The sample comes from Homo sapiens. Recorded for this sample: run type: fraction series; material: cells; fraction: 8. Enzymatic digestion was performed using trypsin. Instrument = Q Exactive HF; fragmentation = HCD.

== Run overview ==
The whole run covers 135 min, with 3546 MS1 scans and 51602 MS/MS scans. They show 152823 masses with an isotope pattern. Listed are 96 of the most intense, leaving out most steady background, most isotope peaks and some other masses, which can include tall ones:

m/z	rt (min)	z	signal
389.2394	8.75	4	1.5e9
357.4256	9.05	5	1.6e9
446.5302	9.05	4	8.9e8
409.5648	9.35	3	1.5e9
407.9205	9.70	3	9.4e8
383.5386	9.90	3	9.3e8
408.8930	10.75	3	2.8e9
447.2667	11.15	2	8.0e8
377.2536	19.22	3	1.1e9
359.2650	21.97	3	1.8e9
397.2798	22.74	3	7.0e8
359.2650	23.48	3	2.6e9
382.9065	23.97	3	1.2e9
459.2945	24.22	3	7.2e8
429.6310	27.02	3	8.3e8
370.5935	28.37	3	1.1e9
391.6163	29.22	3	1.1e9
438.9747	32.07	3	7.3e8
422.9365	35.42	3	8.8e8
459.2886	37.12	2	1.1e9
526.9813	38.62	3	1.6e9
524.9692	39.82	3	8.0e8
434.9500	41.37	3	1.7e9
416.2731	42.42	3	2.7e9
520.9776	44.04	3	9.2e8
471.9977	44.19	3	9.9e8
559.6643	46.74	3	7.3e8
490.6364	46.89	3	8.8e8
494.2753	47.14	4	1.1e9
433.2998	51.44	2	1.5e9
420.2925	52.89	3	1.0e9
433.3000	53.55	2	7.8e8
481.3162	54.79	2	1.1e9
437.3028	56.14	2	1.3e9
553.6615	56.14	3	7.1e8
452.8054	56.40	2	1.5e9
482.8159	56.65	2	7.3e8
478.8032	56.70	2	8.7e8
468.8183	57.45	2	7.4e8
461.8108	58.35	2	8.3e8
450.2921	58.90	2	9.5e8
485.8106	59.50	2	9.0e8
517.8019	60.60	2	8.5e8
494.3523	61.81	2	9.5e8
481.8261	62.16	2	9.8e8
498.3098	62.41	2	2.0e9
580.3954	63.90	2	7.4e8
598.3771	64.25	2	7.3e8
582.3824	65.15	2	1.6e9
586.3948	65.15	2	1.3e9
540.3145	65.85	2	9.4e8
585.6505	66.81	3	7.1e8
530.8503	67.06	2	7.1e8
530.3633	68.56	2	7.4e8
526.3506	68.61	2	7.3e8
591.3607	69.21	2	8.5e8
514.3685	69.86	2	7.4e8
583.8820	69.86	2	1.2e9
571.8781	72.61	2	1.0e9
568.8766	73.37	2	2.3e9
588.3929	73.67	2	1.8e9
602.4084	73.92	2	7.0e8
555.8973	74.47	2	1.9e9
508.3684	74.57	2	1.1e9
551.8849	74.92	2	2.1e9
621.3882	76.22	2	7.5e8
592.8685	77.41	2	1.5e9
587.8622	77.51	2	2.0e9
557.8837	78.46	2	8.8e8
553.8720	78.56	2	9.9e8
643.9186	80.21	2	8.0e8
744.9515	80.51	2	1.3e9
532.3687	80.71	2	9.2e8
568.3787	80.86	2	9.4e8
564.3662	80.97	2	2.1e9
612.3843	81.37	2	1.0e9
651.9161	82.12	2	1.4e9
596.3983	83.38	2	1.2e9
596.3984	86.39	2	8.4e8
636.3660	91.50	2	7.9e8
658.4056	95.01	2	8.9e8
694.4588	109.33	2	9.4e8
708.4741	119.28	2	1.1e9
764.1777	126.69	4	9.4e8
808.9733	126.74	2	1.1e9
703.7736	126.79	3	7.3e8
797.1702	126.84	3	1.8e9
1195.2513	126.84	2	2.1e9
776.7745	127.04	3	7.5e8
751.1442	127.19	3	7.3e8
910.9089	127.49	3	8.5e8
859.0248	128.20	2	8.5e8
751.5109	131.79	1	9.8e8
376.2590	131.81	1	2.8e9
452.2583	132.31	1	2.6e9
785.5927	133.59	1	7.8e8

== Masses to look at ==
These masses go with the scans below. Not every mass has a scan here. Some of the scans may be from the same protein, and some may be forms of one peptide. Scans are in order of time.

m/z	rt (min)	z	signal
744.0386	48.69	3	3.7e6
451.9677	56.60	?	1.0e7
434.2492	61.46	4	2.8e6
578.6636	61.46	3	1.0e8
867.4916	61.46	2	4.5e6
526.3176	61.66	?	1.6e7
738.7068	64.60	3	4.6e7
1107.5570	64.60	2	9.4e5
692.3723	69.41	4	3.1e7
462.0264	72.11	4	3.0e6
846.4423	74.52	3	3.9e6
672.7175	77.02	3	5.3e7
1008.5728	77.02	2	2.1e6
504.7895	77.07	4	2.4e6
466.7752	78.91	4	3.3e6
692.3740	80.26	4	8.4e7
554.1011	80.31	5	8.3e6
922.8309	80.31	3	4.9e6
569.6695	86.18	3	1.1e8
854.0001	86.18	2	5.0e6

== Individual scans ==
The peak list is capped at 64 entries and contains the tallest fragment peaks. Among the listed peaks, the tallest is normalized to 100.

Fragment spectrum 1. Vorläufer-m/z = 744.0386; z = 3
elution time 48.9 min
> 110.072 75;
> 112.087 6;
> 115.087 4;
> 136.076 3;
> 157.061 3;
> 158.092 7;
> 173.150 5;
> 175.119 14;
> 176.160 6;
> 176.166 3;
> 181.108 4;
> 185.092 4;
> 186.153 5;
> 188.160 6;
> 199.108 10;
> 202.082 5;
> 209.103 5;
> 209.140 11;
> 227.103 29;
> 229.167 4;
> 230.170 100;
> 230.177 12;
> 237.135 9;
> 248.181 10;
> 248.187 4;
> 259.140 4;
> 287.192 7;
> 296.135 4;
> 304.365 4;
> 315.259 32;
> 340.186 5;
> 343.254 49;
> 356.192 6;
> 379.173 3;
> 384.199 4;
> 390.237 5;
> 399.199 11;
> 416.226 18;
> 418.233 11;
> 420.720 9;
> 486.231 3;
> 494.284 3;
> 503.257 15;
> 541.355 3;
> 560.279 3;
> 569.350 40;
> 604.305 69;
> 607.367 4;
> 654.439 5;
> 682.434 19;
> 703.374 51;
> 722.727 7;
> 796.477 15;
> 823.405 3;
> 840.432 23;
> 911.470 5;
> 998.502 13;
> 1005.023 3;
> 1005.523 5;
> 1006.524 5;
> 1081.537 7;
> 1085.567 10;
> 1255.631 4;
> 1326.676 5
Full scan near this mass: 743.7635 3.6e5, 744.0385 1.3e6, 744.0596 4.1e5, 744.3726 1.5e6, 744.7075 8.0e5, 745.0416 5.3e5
Best match: (tmt)-IPEINSSDM(ox)SAHVTSPSGR
ID confidence: near certain
Fragment ions:
* 175.119 = y1
* 416.226 = y4
* 503.257 = y5
* 604.305 = y6
* 703.374 = y7
* 840.432 = y8
* 420.720 = y8(2+)
* 911.470 = y9
* 998.502 = y10
* 343.254 = b1
* 569.350 = b3
* 682.434 = b4
* 796.477 = b5
* 1085.567 = b8
* 158.092 = y1-NH3
* 399.199 = y4-NH3
* 486.231 = y5-NH3
* 823.405 = y8-NH3
* 1081.537 = y11-CH4SO
* 1255.631 = b10-CH4SO
* 1326.676 = b11-CH4SO
* 315.259 = a1
* 541.355 = a3
* 654.439 = a4
* 181.108 = internal AH-CO
* 185.092 = internal SP
* 199.108 = internal PE-CO
* 202.082 = internal NS
* 209.103 = internal AH
* 209.140 = internal HV-CO
* 227.103 = internal PE
* 237.135 = internal HV
* 296.135 = internal SAH
* 340.186 = internal PEI
* 110.072 = immonium H
* 112.087 = immonium R-NH3
* 230.170 = intact tag

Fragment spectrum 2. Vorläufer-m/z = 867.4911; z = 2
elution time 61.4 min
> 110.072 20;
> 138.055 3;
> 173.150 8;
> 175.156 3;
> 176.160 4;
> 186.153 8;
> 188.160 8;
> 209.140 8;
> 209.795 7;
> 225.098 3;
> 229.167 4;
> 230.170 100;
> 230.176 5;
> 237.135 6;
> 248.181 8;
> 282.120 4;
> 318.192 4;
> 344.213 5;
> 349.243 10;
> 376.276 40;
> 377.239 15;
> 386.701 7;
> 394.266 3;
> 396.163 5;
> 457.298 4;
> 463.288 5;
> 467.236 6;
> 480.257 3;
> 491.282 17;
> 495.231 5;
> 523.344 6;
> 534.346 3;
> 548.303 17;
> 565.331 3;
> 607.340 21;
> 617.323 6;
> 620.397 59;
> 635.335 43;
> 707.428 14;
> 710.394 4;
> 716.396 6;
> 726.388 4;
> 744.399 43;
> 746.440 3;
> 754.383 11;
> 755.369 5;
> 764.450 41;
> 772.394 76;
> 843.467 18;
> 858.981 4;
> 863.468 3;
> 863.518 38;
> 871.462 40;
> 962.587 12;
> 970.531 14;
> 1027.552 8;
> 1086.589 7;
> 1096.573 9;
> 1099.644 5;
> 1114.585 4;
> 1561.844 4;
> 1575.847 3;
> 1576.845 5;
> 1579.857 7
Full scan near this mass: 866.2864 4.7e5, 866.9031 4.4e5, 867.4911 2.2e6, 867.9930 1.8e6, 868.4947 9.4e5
Best match: (tmt)-FNGSHVVGSPFK(tmt)
ID confidence: near certain
Fragment ions:
* 376.276 = y1
* 523.344 = y2
* 620.397 = y3
* 707.428 = y4
* 764.450 = y5
* 863.518 = y6
* 962.587 = y7
* 1099.644 = y8
* 377.239 = b1
* 491.282 = b2
* 548.303 = b3
* 635.335 = b4
* 772.394 = b5
* 871.462 = b6
* 970.531 = b7
* 1027.552 = b8
* 1114.585 = b9
* 746.440 = y5-H2O
* 617.323 = b4-H2O
* 754.383 = b5-H2O
* 755.369 = b5-NH3
* 1096.573 = b9-H2O
* 349.243 = a1
* 463.288 = a2
* 607.340 = a4
* 744.399 = a5
* 843.467 = a6
* 1086.589 = a9
* 858.981 = precursor-NH3(2+)
* 209.140 = internal HV-CO
* 225.098 = internal SH
* 237.135 = internal HV
* 282.120 = internal GSH
* 396.163 = internal NGSH
* 110.072 = immonium H
* 230.170 = intact tag

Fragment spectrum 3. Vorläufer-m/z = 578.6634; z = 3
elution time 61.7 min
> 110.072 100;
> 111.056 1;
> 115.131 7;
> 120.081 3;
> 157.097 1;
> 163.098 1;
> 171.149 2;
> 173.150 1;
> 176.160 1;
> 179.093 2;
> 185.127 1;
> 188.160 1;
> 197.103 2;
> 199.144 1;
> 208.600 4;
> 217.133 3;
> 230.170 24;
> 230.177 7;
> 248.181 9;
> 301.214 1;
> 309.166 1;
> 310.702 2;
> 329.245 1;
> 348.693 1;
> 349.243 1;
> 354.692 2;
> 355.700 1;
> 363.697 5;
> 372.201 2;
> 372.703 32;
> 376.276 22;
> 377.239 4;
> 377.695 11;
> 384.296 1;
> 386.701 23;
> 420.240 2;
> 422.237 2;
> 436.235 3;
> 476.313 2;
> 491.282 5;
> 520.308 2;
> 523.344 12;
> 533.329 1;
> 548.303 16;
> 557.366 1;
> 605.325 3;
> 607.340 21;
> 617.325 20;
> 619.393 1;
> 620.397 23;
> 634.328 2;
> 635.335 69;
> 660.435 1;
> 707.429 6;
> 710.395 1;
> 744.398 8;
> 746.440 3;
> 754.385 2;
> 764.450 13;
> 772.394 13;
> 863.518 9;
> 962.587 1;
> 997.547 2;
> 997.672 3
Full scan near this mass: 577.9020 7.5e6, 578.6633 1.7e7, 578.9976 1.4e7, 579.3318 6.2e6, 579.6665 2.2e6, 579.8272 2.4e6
The same neutral mass as scan 2, at another charge and at about the same time. Recurring here: scan 2's b5, y1, y2, y3, y4, y5, y6 and y7.
Best match: (tmt)-FNGSHVVGSPFK(tmt)
ID confidence: near certain
Fragment ions:
* 376.276 = y1
* 523.344 = y2
* 620.397 = y3
* 310.702 = y3(2+)
* 707.429 = y4
* 764.450 = y5
* 863.518 = y6
* 962.587 = y7
* 377.239 = b1
* 491.282 = b2
* 548.303 = b3
* 635.335 = b4
* 772.394 = b5
* 386.701 = b5(2+)
* 436.235 = b6(2+)
* 746.440 = y5-H2O
* 617.325 = b4-H2O
* 754.385 = b5-H2O
* 377.695 = b5-H2O(2+)
* 349.243 = a1
* 520.308 = a3
* 607.340 = a4
* 744.398 = a5
* 157.097 = internal VG
* 171.149 = internal VV-CO
* 199.144 = internal VV
* 110.072 = immonium H
* 120.081 = immonium F
* 230.170 = intact tag

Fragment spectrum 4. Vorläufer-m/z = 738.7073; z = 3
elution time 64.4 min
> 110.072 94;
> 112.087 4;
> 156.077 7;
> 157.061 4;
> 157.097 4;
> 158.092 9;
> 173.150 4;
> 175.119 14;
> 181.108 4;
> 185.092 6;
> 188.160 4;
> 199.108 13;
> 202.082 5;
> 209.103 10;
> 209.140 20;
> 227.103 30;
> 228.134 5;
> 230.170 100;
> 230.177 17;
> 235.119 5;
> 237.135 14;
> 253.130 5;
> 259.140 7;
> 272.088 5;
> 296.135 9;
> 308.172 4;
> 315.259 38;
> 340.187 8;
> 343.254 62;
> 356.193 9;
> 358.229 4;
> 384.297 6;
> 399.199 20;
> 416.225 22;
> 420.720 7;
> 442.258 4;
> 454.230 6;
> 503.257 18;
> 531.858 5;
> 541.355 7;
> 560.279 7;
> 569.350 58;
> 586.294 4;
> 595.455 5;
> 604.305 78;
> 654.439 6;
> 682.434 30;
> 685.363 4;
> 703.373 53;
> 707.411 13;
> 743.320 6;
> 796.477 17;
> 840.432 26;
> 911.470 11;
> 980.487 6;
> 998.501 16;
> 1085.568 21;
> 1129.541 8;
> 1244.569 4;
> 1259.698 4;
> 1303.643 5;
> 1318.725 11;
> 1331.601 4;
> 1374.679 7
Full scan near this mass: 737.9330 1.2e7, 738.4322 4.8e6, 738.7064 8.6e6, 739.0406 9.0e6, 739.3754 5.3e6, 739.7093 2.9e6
Against scan 1, this peptide measures about 15.99 Da lighter. Recurring here: that scan's y4, y5, y6, y7, y8, y8(2+), y9 and y10.
Best match: (tmt)-IPEINSSDMSAHVTSPSGR
ID confidence: near certain
Fragment ions:
* 175.119 = y1
* 416.225 = y4
* 503.257 = y5
* 604.305 = y6
* 703.373 = y7
* 840.432 = y8
* 420.720 = y8(2+)
* 911.470 = y9
* 998.501 = y10
* 1129.541 = y11
* 1244.569 = y12
* 1331.601 = y13
* 343.254 = b1
* 569.350 = b3
* 682.434 = b4
* 796.477 = b5
* 1085.568 = b8
* 1303.643 = b10
* 1374.679 = b11
* 158.092 = y1-NH3
* 399.199 = y4-NH3
* 586.294 = y6-H2O
* 685.363 = y7-H2O
* 980.487 = y10-H2O
* 315.259 = a1
* 541.355 = a3
* 654.439 = a4
* 157.097 = internal SP-CO
* 181.108 = internal AH-CO
* 185.092 = internal SP
* 199.108 = internal PE-CO
* 202.082 = internal NS
* 209.103 = internal AH
* 209.140 = internal HV-CO
* 227.103 = internal PE
* 228.134 = internal IN
* 237.135 = internal HV
* 296.135 = internal SAH
* 308.172 = internal AHV
* 340.187 = internal PEI
* 454.230 = internal PEIN
* 110.072 = immonium H
* 112.087 = immonium R-NH3
* 230.170 = intact tag

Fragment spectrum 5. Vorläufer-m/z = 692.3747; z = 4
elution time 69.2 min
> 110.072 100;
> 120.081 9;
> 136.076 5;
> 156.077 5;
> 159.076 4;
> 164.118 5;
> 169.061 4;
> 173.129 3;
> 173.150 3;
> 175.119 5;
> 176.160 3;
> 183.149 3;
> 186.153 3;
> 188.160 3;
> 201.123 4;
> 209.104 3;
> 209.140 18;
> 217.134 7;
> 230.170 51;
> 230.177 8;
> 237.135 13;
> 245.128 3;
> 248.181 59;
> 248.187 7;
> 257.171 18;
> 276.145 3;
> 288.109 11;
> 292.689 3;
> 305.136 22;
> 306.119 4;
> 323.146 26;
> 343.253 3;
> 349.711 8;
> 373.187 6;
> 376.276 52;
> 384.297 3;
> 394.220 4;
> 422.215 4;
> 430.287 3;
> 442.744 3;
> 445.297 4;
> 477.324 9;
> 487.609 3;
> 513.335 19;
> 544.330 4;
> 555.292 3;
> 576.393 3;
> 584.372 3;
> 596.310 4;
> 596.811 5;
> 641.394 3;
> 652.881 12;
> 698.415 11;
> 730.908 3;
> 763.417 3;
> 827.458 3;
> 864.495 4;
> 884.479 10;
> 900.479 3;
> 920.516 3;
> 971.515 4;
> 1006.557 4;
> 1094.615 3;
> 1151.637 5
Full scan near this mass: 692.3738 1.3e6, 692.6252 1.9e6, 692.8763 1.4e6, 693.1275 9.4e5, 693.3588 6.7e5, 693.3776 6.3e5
Best match: (tmt)-GQHVTGSPFQFTVGPLGEGGAHK(tmt)
ID confidence: very likely
Fragment ions:
* 376.276 = y1
* 513.335 = y2
* 257.171 = y2(2+)
* 584.372 = y3
* 292.689 = y3(2+)
* 641.394 = y4
* 698.415 = y5
* 349.711 = y5(2+)
* 827.458 = y6
* 884.479 = y7
* 442.744 = y7(2+)
* 1094.615 = y9
* 1151.637 = y10
* 323.146 = internal GGAH
* 373.187 = internal PFQ
* 110.072 = immonium H
* 120.081 = immonium F
* 230.170 = intact tag

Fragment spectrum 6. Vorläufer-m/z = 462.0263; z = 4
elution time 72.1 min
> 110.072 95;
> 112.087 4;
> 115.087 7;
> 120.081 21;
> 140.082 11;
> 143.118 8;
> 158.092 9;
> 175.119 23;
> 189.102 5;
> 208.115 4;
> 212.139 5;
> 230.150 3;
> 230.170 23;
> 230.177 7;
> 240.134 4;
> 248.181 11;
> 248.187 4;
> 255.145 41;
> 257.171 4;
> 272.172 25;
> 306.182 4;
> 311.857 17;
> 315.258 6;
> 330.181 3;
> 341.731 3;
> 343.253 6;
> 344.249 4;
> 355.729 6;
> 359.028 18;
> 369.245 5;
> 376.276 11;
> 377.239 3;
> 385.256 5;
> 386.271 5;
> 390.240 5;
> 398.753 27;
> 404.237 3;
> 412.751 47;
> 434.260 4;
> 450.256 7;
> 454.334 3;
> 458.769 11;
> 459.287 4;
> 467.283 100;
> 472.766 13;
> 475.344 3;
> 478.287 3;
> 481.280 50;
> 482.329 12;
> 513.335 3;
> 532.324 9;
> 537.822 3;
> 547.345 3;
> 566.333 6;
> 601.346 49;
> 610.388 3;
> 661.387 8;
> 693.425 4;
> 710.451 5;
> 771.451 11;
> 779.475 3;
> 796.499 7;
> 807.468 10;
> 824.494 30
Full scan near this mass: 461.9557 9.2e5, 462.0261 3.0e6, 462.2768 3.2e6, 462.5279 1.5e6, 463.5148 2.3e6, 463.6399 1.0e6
Best match: (tmt)-RLPNNHIGIS(-h2o)FIPR
ID confidence: very likely
Fragment ions:
* 175.119 = y1
* 272.172 = y2
* 385.256 = y3
* 532.324 = y4
* 601.346 = y5
* 771.451 = y7
* 386.271 = b1
* 710.451 = b4
* 355.729 = b4(2+)
* 824.494 = b5
* 412.751 = b5(2+)
* 481.280 = b6(2+)
* 537.822 = b7(2+)
* 566.333 = b8(2+)
* 158.092 = y1-NH3
* 255.145 = y2-NH3
* 434.260 = y8-NH3(2+)
* 482.329 = b2-NH3
* 693.425 = b4-NH3
* 807.468 = b5-NH3
* 404.237 = b5-NH3(2+)
* 472.766 = b6-NH3(2+)
* 796.499 = a5
* 240.134 = internal GIS(-h2o)
* 330.181 = internal IS(-h2o)F
* 110.072 = immonium H
* 112.087 = immonium R-NH3
* 120.081 = immonium F
* 230.170 = intact tag

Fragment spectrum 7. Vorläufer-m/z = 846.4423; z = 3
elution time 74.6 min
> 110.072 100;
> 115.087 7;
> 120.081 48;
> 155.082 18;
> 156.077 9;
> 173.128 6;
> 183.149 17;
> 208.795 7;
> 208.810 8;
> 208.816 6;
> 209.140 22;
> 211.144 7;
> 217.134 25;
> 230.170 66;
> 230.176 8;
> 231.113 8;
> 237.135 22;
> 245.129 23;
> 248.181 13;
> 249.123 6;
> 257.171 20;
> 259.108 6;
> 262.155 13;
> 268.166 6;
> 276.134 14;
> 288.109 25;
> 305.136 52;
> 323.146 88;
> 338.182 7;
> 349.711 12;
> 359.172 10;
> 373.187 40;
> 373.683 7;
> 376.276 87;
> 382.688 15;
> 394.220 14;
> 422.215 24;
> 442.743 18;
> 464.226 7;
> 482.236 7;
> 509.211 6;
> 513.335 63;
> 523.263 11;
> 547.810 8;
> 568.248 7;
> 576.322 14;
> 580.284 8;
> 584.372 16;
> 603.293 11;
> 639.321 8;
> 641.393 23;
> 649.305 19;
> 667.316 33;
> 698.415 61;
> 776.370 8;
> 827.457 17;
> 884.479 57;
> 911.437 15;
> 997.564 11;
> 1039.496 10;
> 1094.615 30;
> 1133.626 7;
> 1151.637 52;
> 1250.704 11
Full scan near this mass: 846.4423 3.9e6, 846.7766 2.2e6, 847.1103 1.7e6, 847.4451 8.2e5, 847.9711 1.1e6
Against scan 5, the neutral mass is about 229.16 Da lighter. Shared peaks include scan 5's y4, y5, y5(2+), y6, y7, y7(2+), y9 and y10.
Best match: GQHVTGSPFQFTVGPLGEGGAHK(tmt)
ID confidence: near certain
Fragment ions:
* 376.276 = y1
* 513.335 = y2
* 257.171 = y2(2+)
* 584.372 = y3
* 641.393 = y4
* 698.415 = y5
* 349.711 = y5(2+)
* 827.457 = y6
* 884.479 = y7
* 442.743 = y7(2+)
* 997.564 = y8
* 1094.615 = y9
* 547.810 = y9(2+)
* 1151.637 = y10
* 576.322 = y10(2+)
* 1250.704 = y11
* 323.146 = b3
* 422.215 = b4
* 523.263 = b5
* 580.284 = b6
* 667.316 = b7
* 382.688 = b8(2+)
* 911.437 = b9
* 1039.496 = b10
* 1133.626 = y10-H2O
* 305.136 = b3-H2O
* 649.305 = b7-H2O
* 373.683 = b8-H2O(2+)
* 394.220 = a4
* 639.321 = a7
* 155.082 = internal GP
* 183.149 = internal PL-CO
* 209.140 = internal HV-CO
* 211.144 = internal PL
* 217.134 = internal PF-CO
* 231.113 = internal FT-H2O
* 237.135 = internal HV
* 245.129 = internal PF
* 249.123 = internal FT
* 268.166 = internal GPL
* 276.134 = internal FQ
* 338.182 = internal HVT
* 373.187 = internal PFQ
* 110.072 = immonium H
* 120.081 = immonium F
* 230.170 = intact tag

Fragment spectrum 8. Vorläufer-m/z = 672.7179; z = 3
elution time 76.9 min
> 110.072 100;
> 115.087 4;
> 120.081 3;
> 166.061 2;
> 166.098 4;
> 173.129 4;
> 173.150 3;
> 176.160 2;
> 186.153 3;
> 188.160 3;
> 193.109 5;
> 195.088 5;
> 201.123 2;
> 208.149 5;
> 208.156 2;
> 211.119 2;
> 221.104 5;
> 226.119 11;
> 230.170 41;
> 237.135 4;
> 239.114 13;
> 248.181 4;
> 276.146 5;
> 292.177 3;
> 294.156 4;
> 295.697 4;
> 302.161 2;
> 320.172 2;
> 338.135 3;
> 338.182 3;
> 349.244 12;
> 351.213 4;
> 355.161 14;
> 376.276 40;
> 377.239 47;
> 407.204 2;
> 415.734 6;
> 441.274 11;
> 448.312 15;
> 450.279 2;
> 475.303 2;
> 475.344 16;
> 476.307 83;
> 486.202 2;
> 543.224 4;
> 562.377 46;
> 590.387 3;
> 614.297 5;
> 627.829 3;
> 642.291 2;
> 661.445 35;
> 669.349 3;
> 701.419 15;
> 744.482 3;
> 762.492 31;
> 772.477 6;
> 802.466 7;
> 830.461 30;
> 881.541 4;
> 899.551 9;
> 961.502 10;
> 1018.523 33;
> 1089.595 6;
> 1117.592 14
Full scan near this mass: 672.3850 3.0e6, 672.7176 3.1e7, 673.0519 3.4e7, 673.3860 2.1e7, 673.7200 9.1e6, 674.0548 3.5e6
Best match: (tmt)-FVPQEMGVHTVSVK(tmt)
ID confidence: near certain
Fragment ions:
* 376.276 = y1
* 475.344 = y2
* 562.377 = y3
* 661.445 = y4
* 762.492 = y5
* 899.551 = y6
* 450.279 = y6(2+)
* 377.239 = b1
* 476.307 = b2
* 701.419 = b4
* 830.461 = b5
* 961.502 = b6
* 1018.523 = b7
* 1117.592 = b8
* 627.829 = b9(2+)
* 744.482 = y5-H2O
* 881.541 = y6-H2O
* 441.274 = y6-H2O(2+)
* 669.349 = b10-H2O(2+)
* 349.244 = a1
* 448.312 = a2
* 802.466 = a5
* 1089.595 = a8
* 173.129 = internal TV-CO
* 201.123 = internal TV
* 211.119 = internal HT-CO
* 221.104 = internal HT-H2O
* 226.119 = internal PQ
* 237.135 = internal VH
* 239.114 = internal HT
* 294.156 = internal GVH
* 320.172 = internal VHT-H2O
* 338.182 = internal VHT
* 355.161 = internal PQE
* 486.202 = internal PQEM
* 543.224 = internal PQEMG
* 642.291 = internal PQEMGV
* 110.072 = immonium H
* 120.081 = immonium F
* 230.170 = intact tag

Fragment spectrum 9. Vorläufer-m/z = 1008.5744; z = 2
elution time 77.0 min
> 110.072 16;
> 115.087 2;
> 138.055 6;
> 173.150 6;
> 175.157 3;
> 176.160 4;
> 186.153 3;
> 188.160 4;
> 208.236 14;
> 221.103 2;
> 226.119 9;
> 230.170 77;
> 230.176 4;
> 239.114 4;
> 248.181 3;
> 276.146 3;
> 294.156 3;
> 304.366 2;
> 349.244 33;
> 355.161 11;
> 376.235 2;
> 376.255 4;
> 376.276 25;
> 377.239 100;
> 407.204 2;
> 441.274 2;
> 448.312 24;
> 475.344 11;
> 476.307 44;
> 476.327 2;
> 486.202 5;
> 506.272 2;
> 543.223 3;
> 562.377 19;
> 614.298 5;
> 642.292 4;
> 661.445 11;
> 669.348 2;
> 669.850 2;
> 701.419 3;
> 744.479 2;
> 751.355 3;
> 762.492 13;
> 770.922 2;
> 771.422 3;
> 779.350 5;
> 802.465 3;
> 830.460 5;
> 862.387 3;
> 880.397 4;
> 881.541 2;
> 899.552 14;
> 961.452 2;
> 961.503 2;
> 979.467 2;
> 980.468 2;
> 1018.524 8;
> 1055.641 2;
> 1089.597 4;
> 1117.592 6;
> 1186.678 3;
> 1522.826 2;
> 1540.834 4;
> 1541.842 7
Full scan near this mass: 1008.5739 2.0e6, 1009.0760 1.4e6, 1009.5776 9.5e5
The same neutral mass as scan 8, in a different charge state and at about the same time. Recurring here: scan 8's b7, b8, y1, y2, y3, y4, y5 and y6.
Best match: (tmt)-FVPQEMGVHTVSVK(tmt)
ID confidence: near certain
Fragment ions:
* 376.276 = y1
* 475.344 = y2
* 562.377 = y3
* 661.445 = y4
* 762.492 = y5
* 899.552 = y6
* 1055.641 = y8
* 1186.678 = y9
* 1540.834 = y12
* 770.922 = y12(2+)
* 377.239 = b1
* 476.307 = b2
* 701.419 = b4
* 830.460 = b5
* 961.503 = b6
* 1018.524 = b7
* 1117.592 = b8
* 744.479 = y5-H2O
* 881.541 = y6-H2O
* 1522.826 = y12-H2O
* 669.348 = b10-H2O(2+)
* 349.244 = a1
* 448.312 = a2
* 802.465 = a5
* 1089.597 = a8
* 221.103 = internal HT-H2O
* 226.119 = internal PQ
* 239.114 = internal HT
* 294.156 = internal GVH
* 355.161 = internal PQE
* 486.202 = internal PQEM
* 543.223 = internal PQEMG
* 642.292 = internal PQEMGV
* 110.072 = immonium H
* 230.170 = intact tag
* 669.850 = b10-H2O(2+)+i
* 771.422 = y12(2+)+i
* 1541.842 = y12+i

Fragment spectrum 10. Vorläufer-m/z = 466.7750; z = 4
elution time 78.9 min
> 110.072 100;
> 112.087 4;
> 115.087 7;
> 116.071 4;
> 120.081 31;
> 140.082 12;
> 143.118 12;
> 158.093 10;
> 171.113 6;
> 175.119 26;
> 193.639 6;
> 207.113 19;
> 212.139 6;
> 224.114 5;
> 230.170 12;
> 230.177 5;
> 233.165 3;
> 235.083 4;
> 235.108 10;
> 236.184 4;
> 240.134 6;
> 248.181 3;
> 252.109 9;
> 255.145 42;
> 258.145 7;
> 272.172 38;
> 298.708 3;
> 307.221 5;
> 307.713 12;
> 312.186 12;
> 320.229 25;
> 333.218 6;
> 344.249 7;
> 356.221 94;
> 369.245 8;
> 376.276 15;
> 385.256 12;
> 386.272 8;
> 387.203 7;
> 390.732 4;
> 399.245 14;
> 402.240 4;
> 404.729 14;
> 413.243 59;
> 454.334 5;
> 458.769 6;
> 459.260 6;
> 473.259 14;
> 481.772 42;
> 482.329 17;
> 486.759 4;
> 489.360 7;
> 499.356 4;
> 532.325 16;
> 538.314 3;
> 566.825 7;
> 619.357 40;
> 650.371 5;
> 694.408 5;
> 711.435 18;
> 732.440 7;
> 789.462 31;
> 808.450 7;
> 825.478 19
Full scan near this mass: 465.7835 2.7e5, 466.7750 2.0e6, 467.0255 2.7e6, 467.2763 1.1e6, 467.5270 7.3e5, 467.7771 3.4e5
Against scan 6, the neutral mass is about 18.99 Da heavier. The peaks in common include scan 6's b1, y1, y2, y3 and y4.
Best match: (tmt)-RLPN(deam)NHIGISFIPR
ID confidence: near certain
Fragment ions:
* 175.119 = y1
* 272.172 = y2
* 385.256 = y3
* 532.325 = y4
* 619.357 = y5
* 732.440 = y6
* 789.462 = y7
* 386.272 = b1
* 193.639 = b1(2+)
* 499.356 = b2
* 298.708 = b3(2+)
* 711.435 = b4
* 356.221 = b4(2+)
* 825.478 = b5
* 413.243 = b5(2+)
* 481.772 = b6(2+)
* 538.314 = b7(2+)
* 566.825 = b8(2+)
* 158.093 = y1-NH3
* 255.145 = y2-NH3
* 482.329 = b2-NH3
* 694.408 = b4-NH3
* 808.450 = b5-NH3
* 404.729 = b5-NH3(2+)
* 473.259 = b6-NH3(2+)
* 143.118 = internal IG-CO
* 171.113 = internal IG
* 207.113 = internal SF-CO
* 224.114 = internal NH-CO
* 235.108 = internal SF
* 240.134 = internal GIS-H2O
* 252.109 = internal NH
* 258.145 = internal GIS
* 110.072 = immonium H
* 112.087 = immonium R-NH3
* 120.081 = immonium F
* 230.170 = intact tag

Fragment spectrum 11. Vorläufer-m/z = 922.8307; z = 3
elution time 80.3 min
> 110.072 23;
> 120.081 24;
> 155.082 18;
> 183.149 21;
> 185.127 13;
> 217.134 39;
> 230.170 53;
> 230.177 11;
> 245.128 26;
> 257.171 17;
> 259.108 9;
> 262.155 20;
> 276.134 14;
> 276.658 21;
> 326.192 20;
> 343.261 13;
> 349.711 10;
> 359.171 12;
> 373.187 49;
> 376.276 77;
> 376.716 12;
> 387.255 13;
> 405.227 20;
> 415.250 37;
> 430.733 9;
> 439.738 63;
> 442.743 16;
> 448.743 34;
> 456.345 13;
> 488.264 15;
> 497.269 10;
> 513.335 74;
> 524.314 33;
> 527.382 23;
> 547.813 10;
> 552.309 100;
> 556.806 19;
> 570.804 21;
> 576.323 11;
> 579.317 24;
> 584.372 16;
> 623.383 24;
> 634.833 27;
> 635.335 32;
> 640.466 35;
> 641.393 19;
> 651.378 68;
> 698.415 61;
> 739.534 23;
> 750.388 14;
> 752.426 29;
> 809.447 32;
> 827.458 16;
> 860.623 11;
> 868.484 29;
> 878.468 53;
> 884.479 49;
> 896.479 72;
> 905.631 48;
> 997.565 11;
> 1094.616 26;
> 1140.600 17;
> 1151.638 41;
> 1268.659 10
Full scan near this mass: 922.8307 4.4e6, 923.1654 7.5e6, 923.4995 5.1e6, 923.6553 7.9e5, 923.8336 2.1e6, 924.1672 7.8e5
The same neutral mass as scan 5, in a different charge state, but 11 min later. Recurring here: scan 5's y4, y5, y5(2+), y6, y7, y7(2+), y9 and y10.
Best match: (tmt)-GQHVTGSPFQFTVGPLGEGGAHK(tmt)
ID confidence: near certain
Fragment ions:
* 376.276 = y1
* 513.335 = y2
* 257.171 = y2(2+)
* 584.372 = y3
* 641.393 = y4
* 698.415 = y5
* 349.711 = y5(2+)
* 827.458 = y6
* 884.479 = y7
* 442.743 = y7(2+)
* 997.565 = y8
* 1094.616 = y9
* 547.813 = y9(2+)
* 1151.638 = y10
* 576.323 = y10(2+)
* 415.250 = b2
* 552.309 = b3
* 276.658 = b3(2+)
* 651.378 = b4
* 326.192 = b4(2+)
* 752.426 = b5
* 376.716 = b5(2+)
* 809.447 = b6
* 405.227 = b6(2+)
* 896.479 = b7
* 448.743 = b7(2+)
* 497.269 = b8(2+)
* 1140.600 = b9
* 570.804 = b9(2+)
* 1268.659 = b10
* 634.833 = b10(2+)
* 623.383 = y4-H2O
* 878.468 = b7-H2O
* 439.738 = b7-H2O(2+)
* 488.264 = b8-H2O(2+)
* 387.255 = a2
* 524.314 = a3
* 868.484 = a7
* 155.082 = internal GP
* 217.134 = internal PF-CO
* 245.128 = internal PF
* 276.134 = internal FQ
* 373.187 = internal PFQ
* 110.072 = immonium H
* 120.081 = immonium F
* 230.170 = intact tag
* 635.335 = b10(2+)+i

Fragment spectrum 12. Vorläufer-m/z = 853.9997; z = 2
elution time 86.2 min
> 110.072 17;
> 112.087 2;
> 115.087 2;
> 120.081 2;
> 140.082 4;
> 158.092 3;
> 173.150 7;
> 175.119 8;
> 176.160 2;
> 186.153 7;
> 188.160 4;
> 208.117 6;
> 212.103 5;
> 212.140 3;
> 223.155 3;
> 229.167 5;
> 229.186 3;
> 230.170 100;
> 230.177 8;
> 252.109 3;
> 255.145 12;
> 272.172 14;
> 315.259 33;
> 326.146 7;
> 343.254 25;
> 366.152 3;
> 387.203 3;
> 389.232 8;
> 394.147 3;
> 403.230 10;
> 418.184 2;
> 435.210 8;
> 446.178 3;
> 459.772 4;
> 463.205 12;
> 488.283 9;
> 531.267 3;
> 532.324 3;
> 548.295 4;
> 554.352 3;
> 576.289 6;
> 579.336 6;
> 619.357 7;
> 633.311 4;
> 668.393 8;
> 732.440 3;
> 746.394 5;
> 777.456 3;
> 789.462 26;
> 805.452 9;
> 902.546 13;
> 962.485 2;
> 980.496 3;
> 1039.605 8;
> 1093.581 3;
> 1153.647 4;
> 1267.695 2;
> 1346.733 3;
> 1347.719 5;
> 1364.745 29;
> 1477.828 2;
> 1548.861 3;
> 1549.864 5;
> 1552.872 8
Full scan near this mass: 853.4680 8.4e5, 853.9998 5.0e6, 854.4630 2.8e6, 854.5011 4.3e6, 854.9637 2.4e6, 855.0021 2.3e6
Compared with scan 6, the neutral mass is about 138.09 Da lighter. Shared peaks include that scan's y1, y2 and y4.
Best match: (tmt)-LPNNHIGISFIPR
ID confidence: near certain
Fragment ions:
* 175.119 = y1
* 272.172 = y2
* 532.324 = y4
* 619.357 = y5
* 732.440 = y6
* 789.462 = y7
* 902.546 = y8
* 1039.605 = y9
* 1153.647 = y10
* 1267.695 = y11
* 1364.745 = y12
* 343.254 = b1
* 554.352 = b3
* 668.393 = b4
* 805.452 = b5
* 459.772 = b6(2+)
* 488.283 = b7(2+)
* 158.092 = y1-NH3
* 255.145 = y2-NH3
* 1346.733 = y12-H2O
* 1347.719 = y12-NH3
* 579.336 = b9-H2O(2+)
* 315.259 = a1
* 777.456 = a5
* 212.103 = internal PN
* 252.109 = internal NH
* 326.146 = internal PNN
* 366.152 = internal NNH
* 463.205 = internal PNNH
* 576.289 = internal PNNHI
* 633.311 = internal PNNHIG
* 110.072 = immonium H
* 112.087 = immonium R-NH3
* 120.081 = immonium F
* 230.170 = intact tag

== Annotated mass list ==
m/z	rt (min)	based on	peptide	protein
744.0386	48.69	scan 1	(tmt)-IPEINSSDM(ox)SAHVTSPSGR	FLNB
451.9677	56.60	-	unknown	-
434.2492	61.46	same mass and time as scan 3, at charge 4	(tmt)-FNGSHVVGSPFK(tmt)	FLNB
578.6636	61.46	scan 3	(tmt)-FNGSHVVGSPFK(tmt)	FLNB
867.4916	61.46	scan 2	(tmt)-FNGSHVVGSPFK(tmt)	FLNB
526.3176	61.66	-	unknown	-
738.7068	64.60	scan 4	(tmt)-IPEINSSDMSAHVTSPSGR	FLNB
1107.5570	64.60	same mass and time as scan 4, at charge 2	(tmt)-IPEINSSDMSAHVTSPSGR	FLNB
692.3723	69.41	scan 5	(tmt)-GQHVTGSPFQFTVGPLGEGGAHK(tmt)	FLNB
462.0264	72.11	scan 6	(tmt)-RLPNNHIGIS(-h2o)FIPR	FLNB
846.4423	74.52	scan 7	GQHVTGSPFQFTVGPLGEGGAHK(tmt)	FLNB
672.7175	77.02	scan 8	(tmt)-FVPQEMGVHTVSVK(tmt)	FLNB
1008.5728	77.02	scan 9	(tmt)-FVPQEMGVHTVSVK(tmt)	FLNB
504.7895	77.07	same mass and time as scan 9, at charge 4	(tmt)-FVPQEMGVHTVSVK(tmt)	FLNB
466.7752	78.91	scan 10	(tmt)-RLPN(deam)NHIGISFIPR	FLNB
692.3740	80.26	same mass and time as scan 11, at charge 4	(tmt)-GQHVTGSPFQFTVGPLGEGGAHK(tmt)	FLNB
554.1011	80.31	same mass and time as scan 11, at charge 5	(tmt)-GQHVTGSPFQFTVGPLGEGGAHK(tmt)	FLNB
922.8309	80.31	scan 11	(tmt)-GQHVTGSPFQFTVGPLGEGGAHK(tmt)	FLNB
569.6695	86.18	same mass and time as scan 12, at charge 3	(tmt)-LPNNHIGISFIPR	FLNB
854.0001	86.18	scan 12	(tmt)-LPNNHIGISFIPR	FLNB

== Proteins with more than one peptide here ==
- Scans 1, 2, 3, 4, 5, 6, 7, 8, 9, 10, 11 and 12: 6 peptides of Filamin-B (FLNB, O75369). These scans cover residues 1956-1969, 2121-2139, 2157-2170, 2173-2195 and 2361-2372 of its 2602 residues.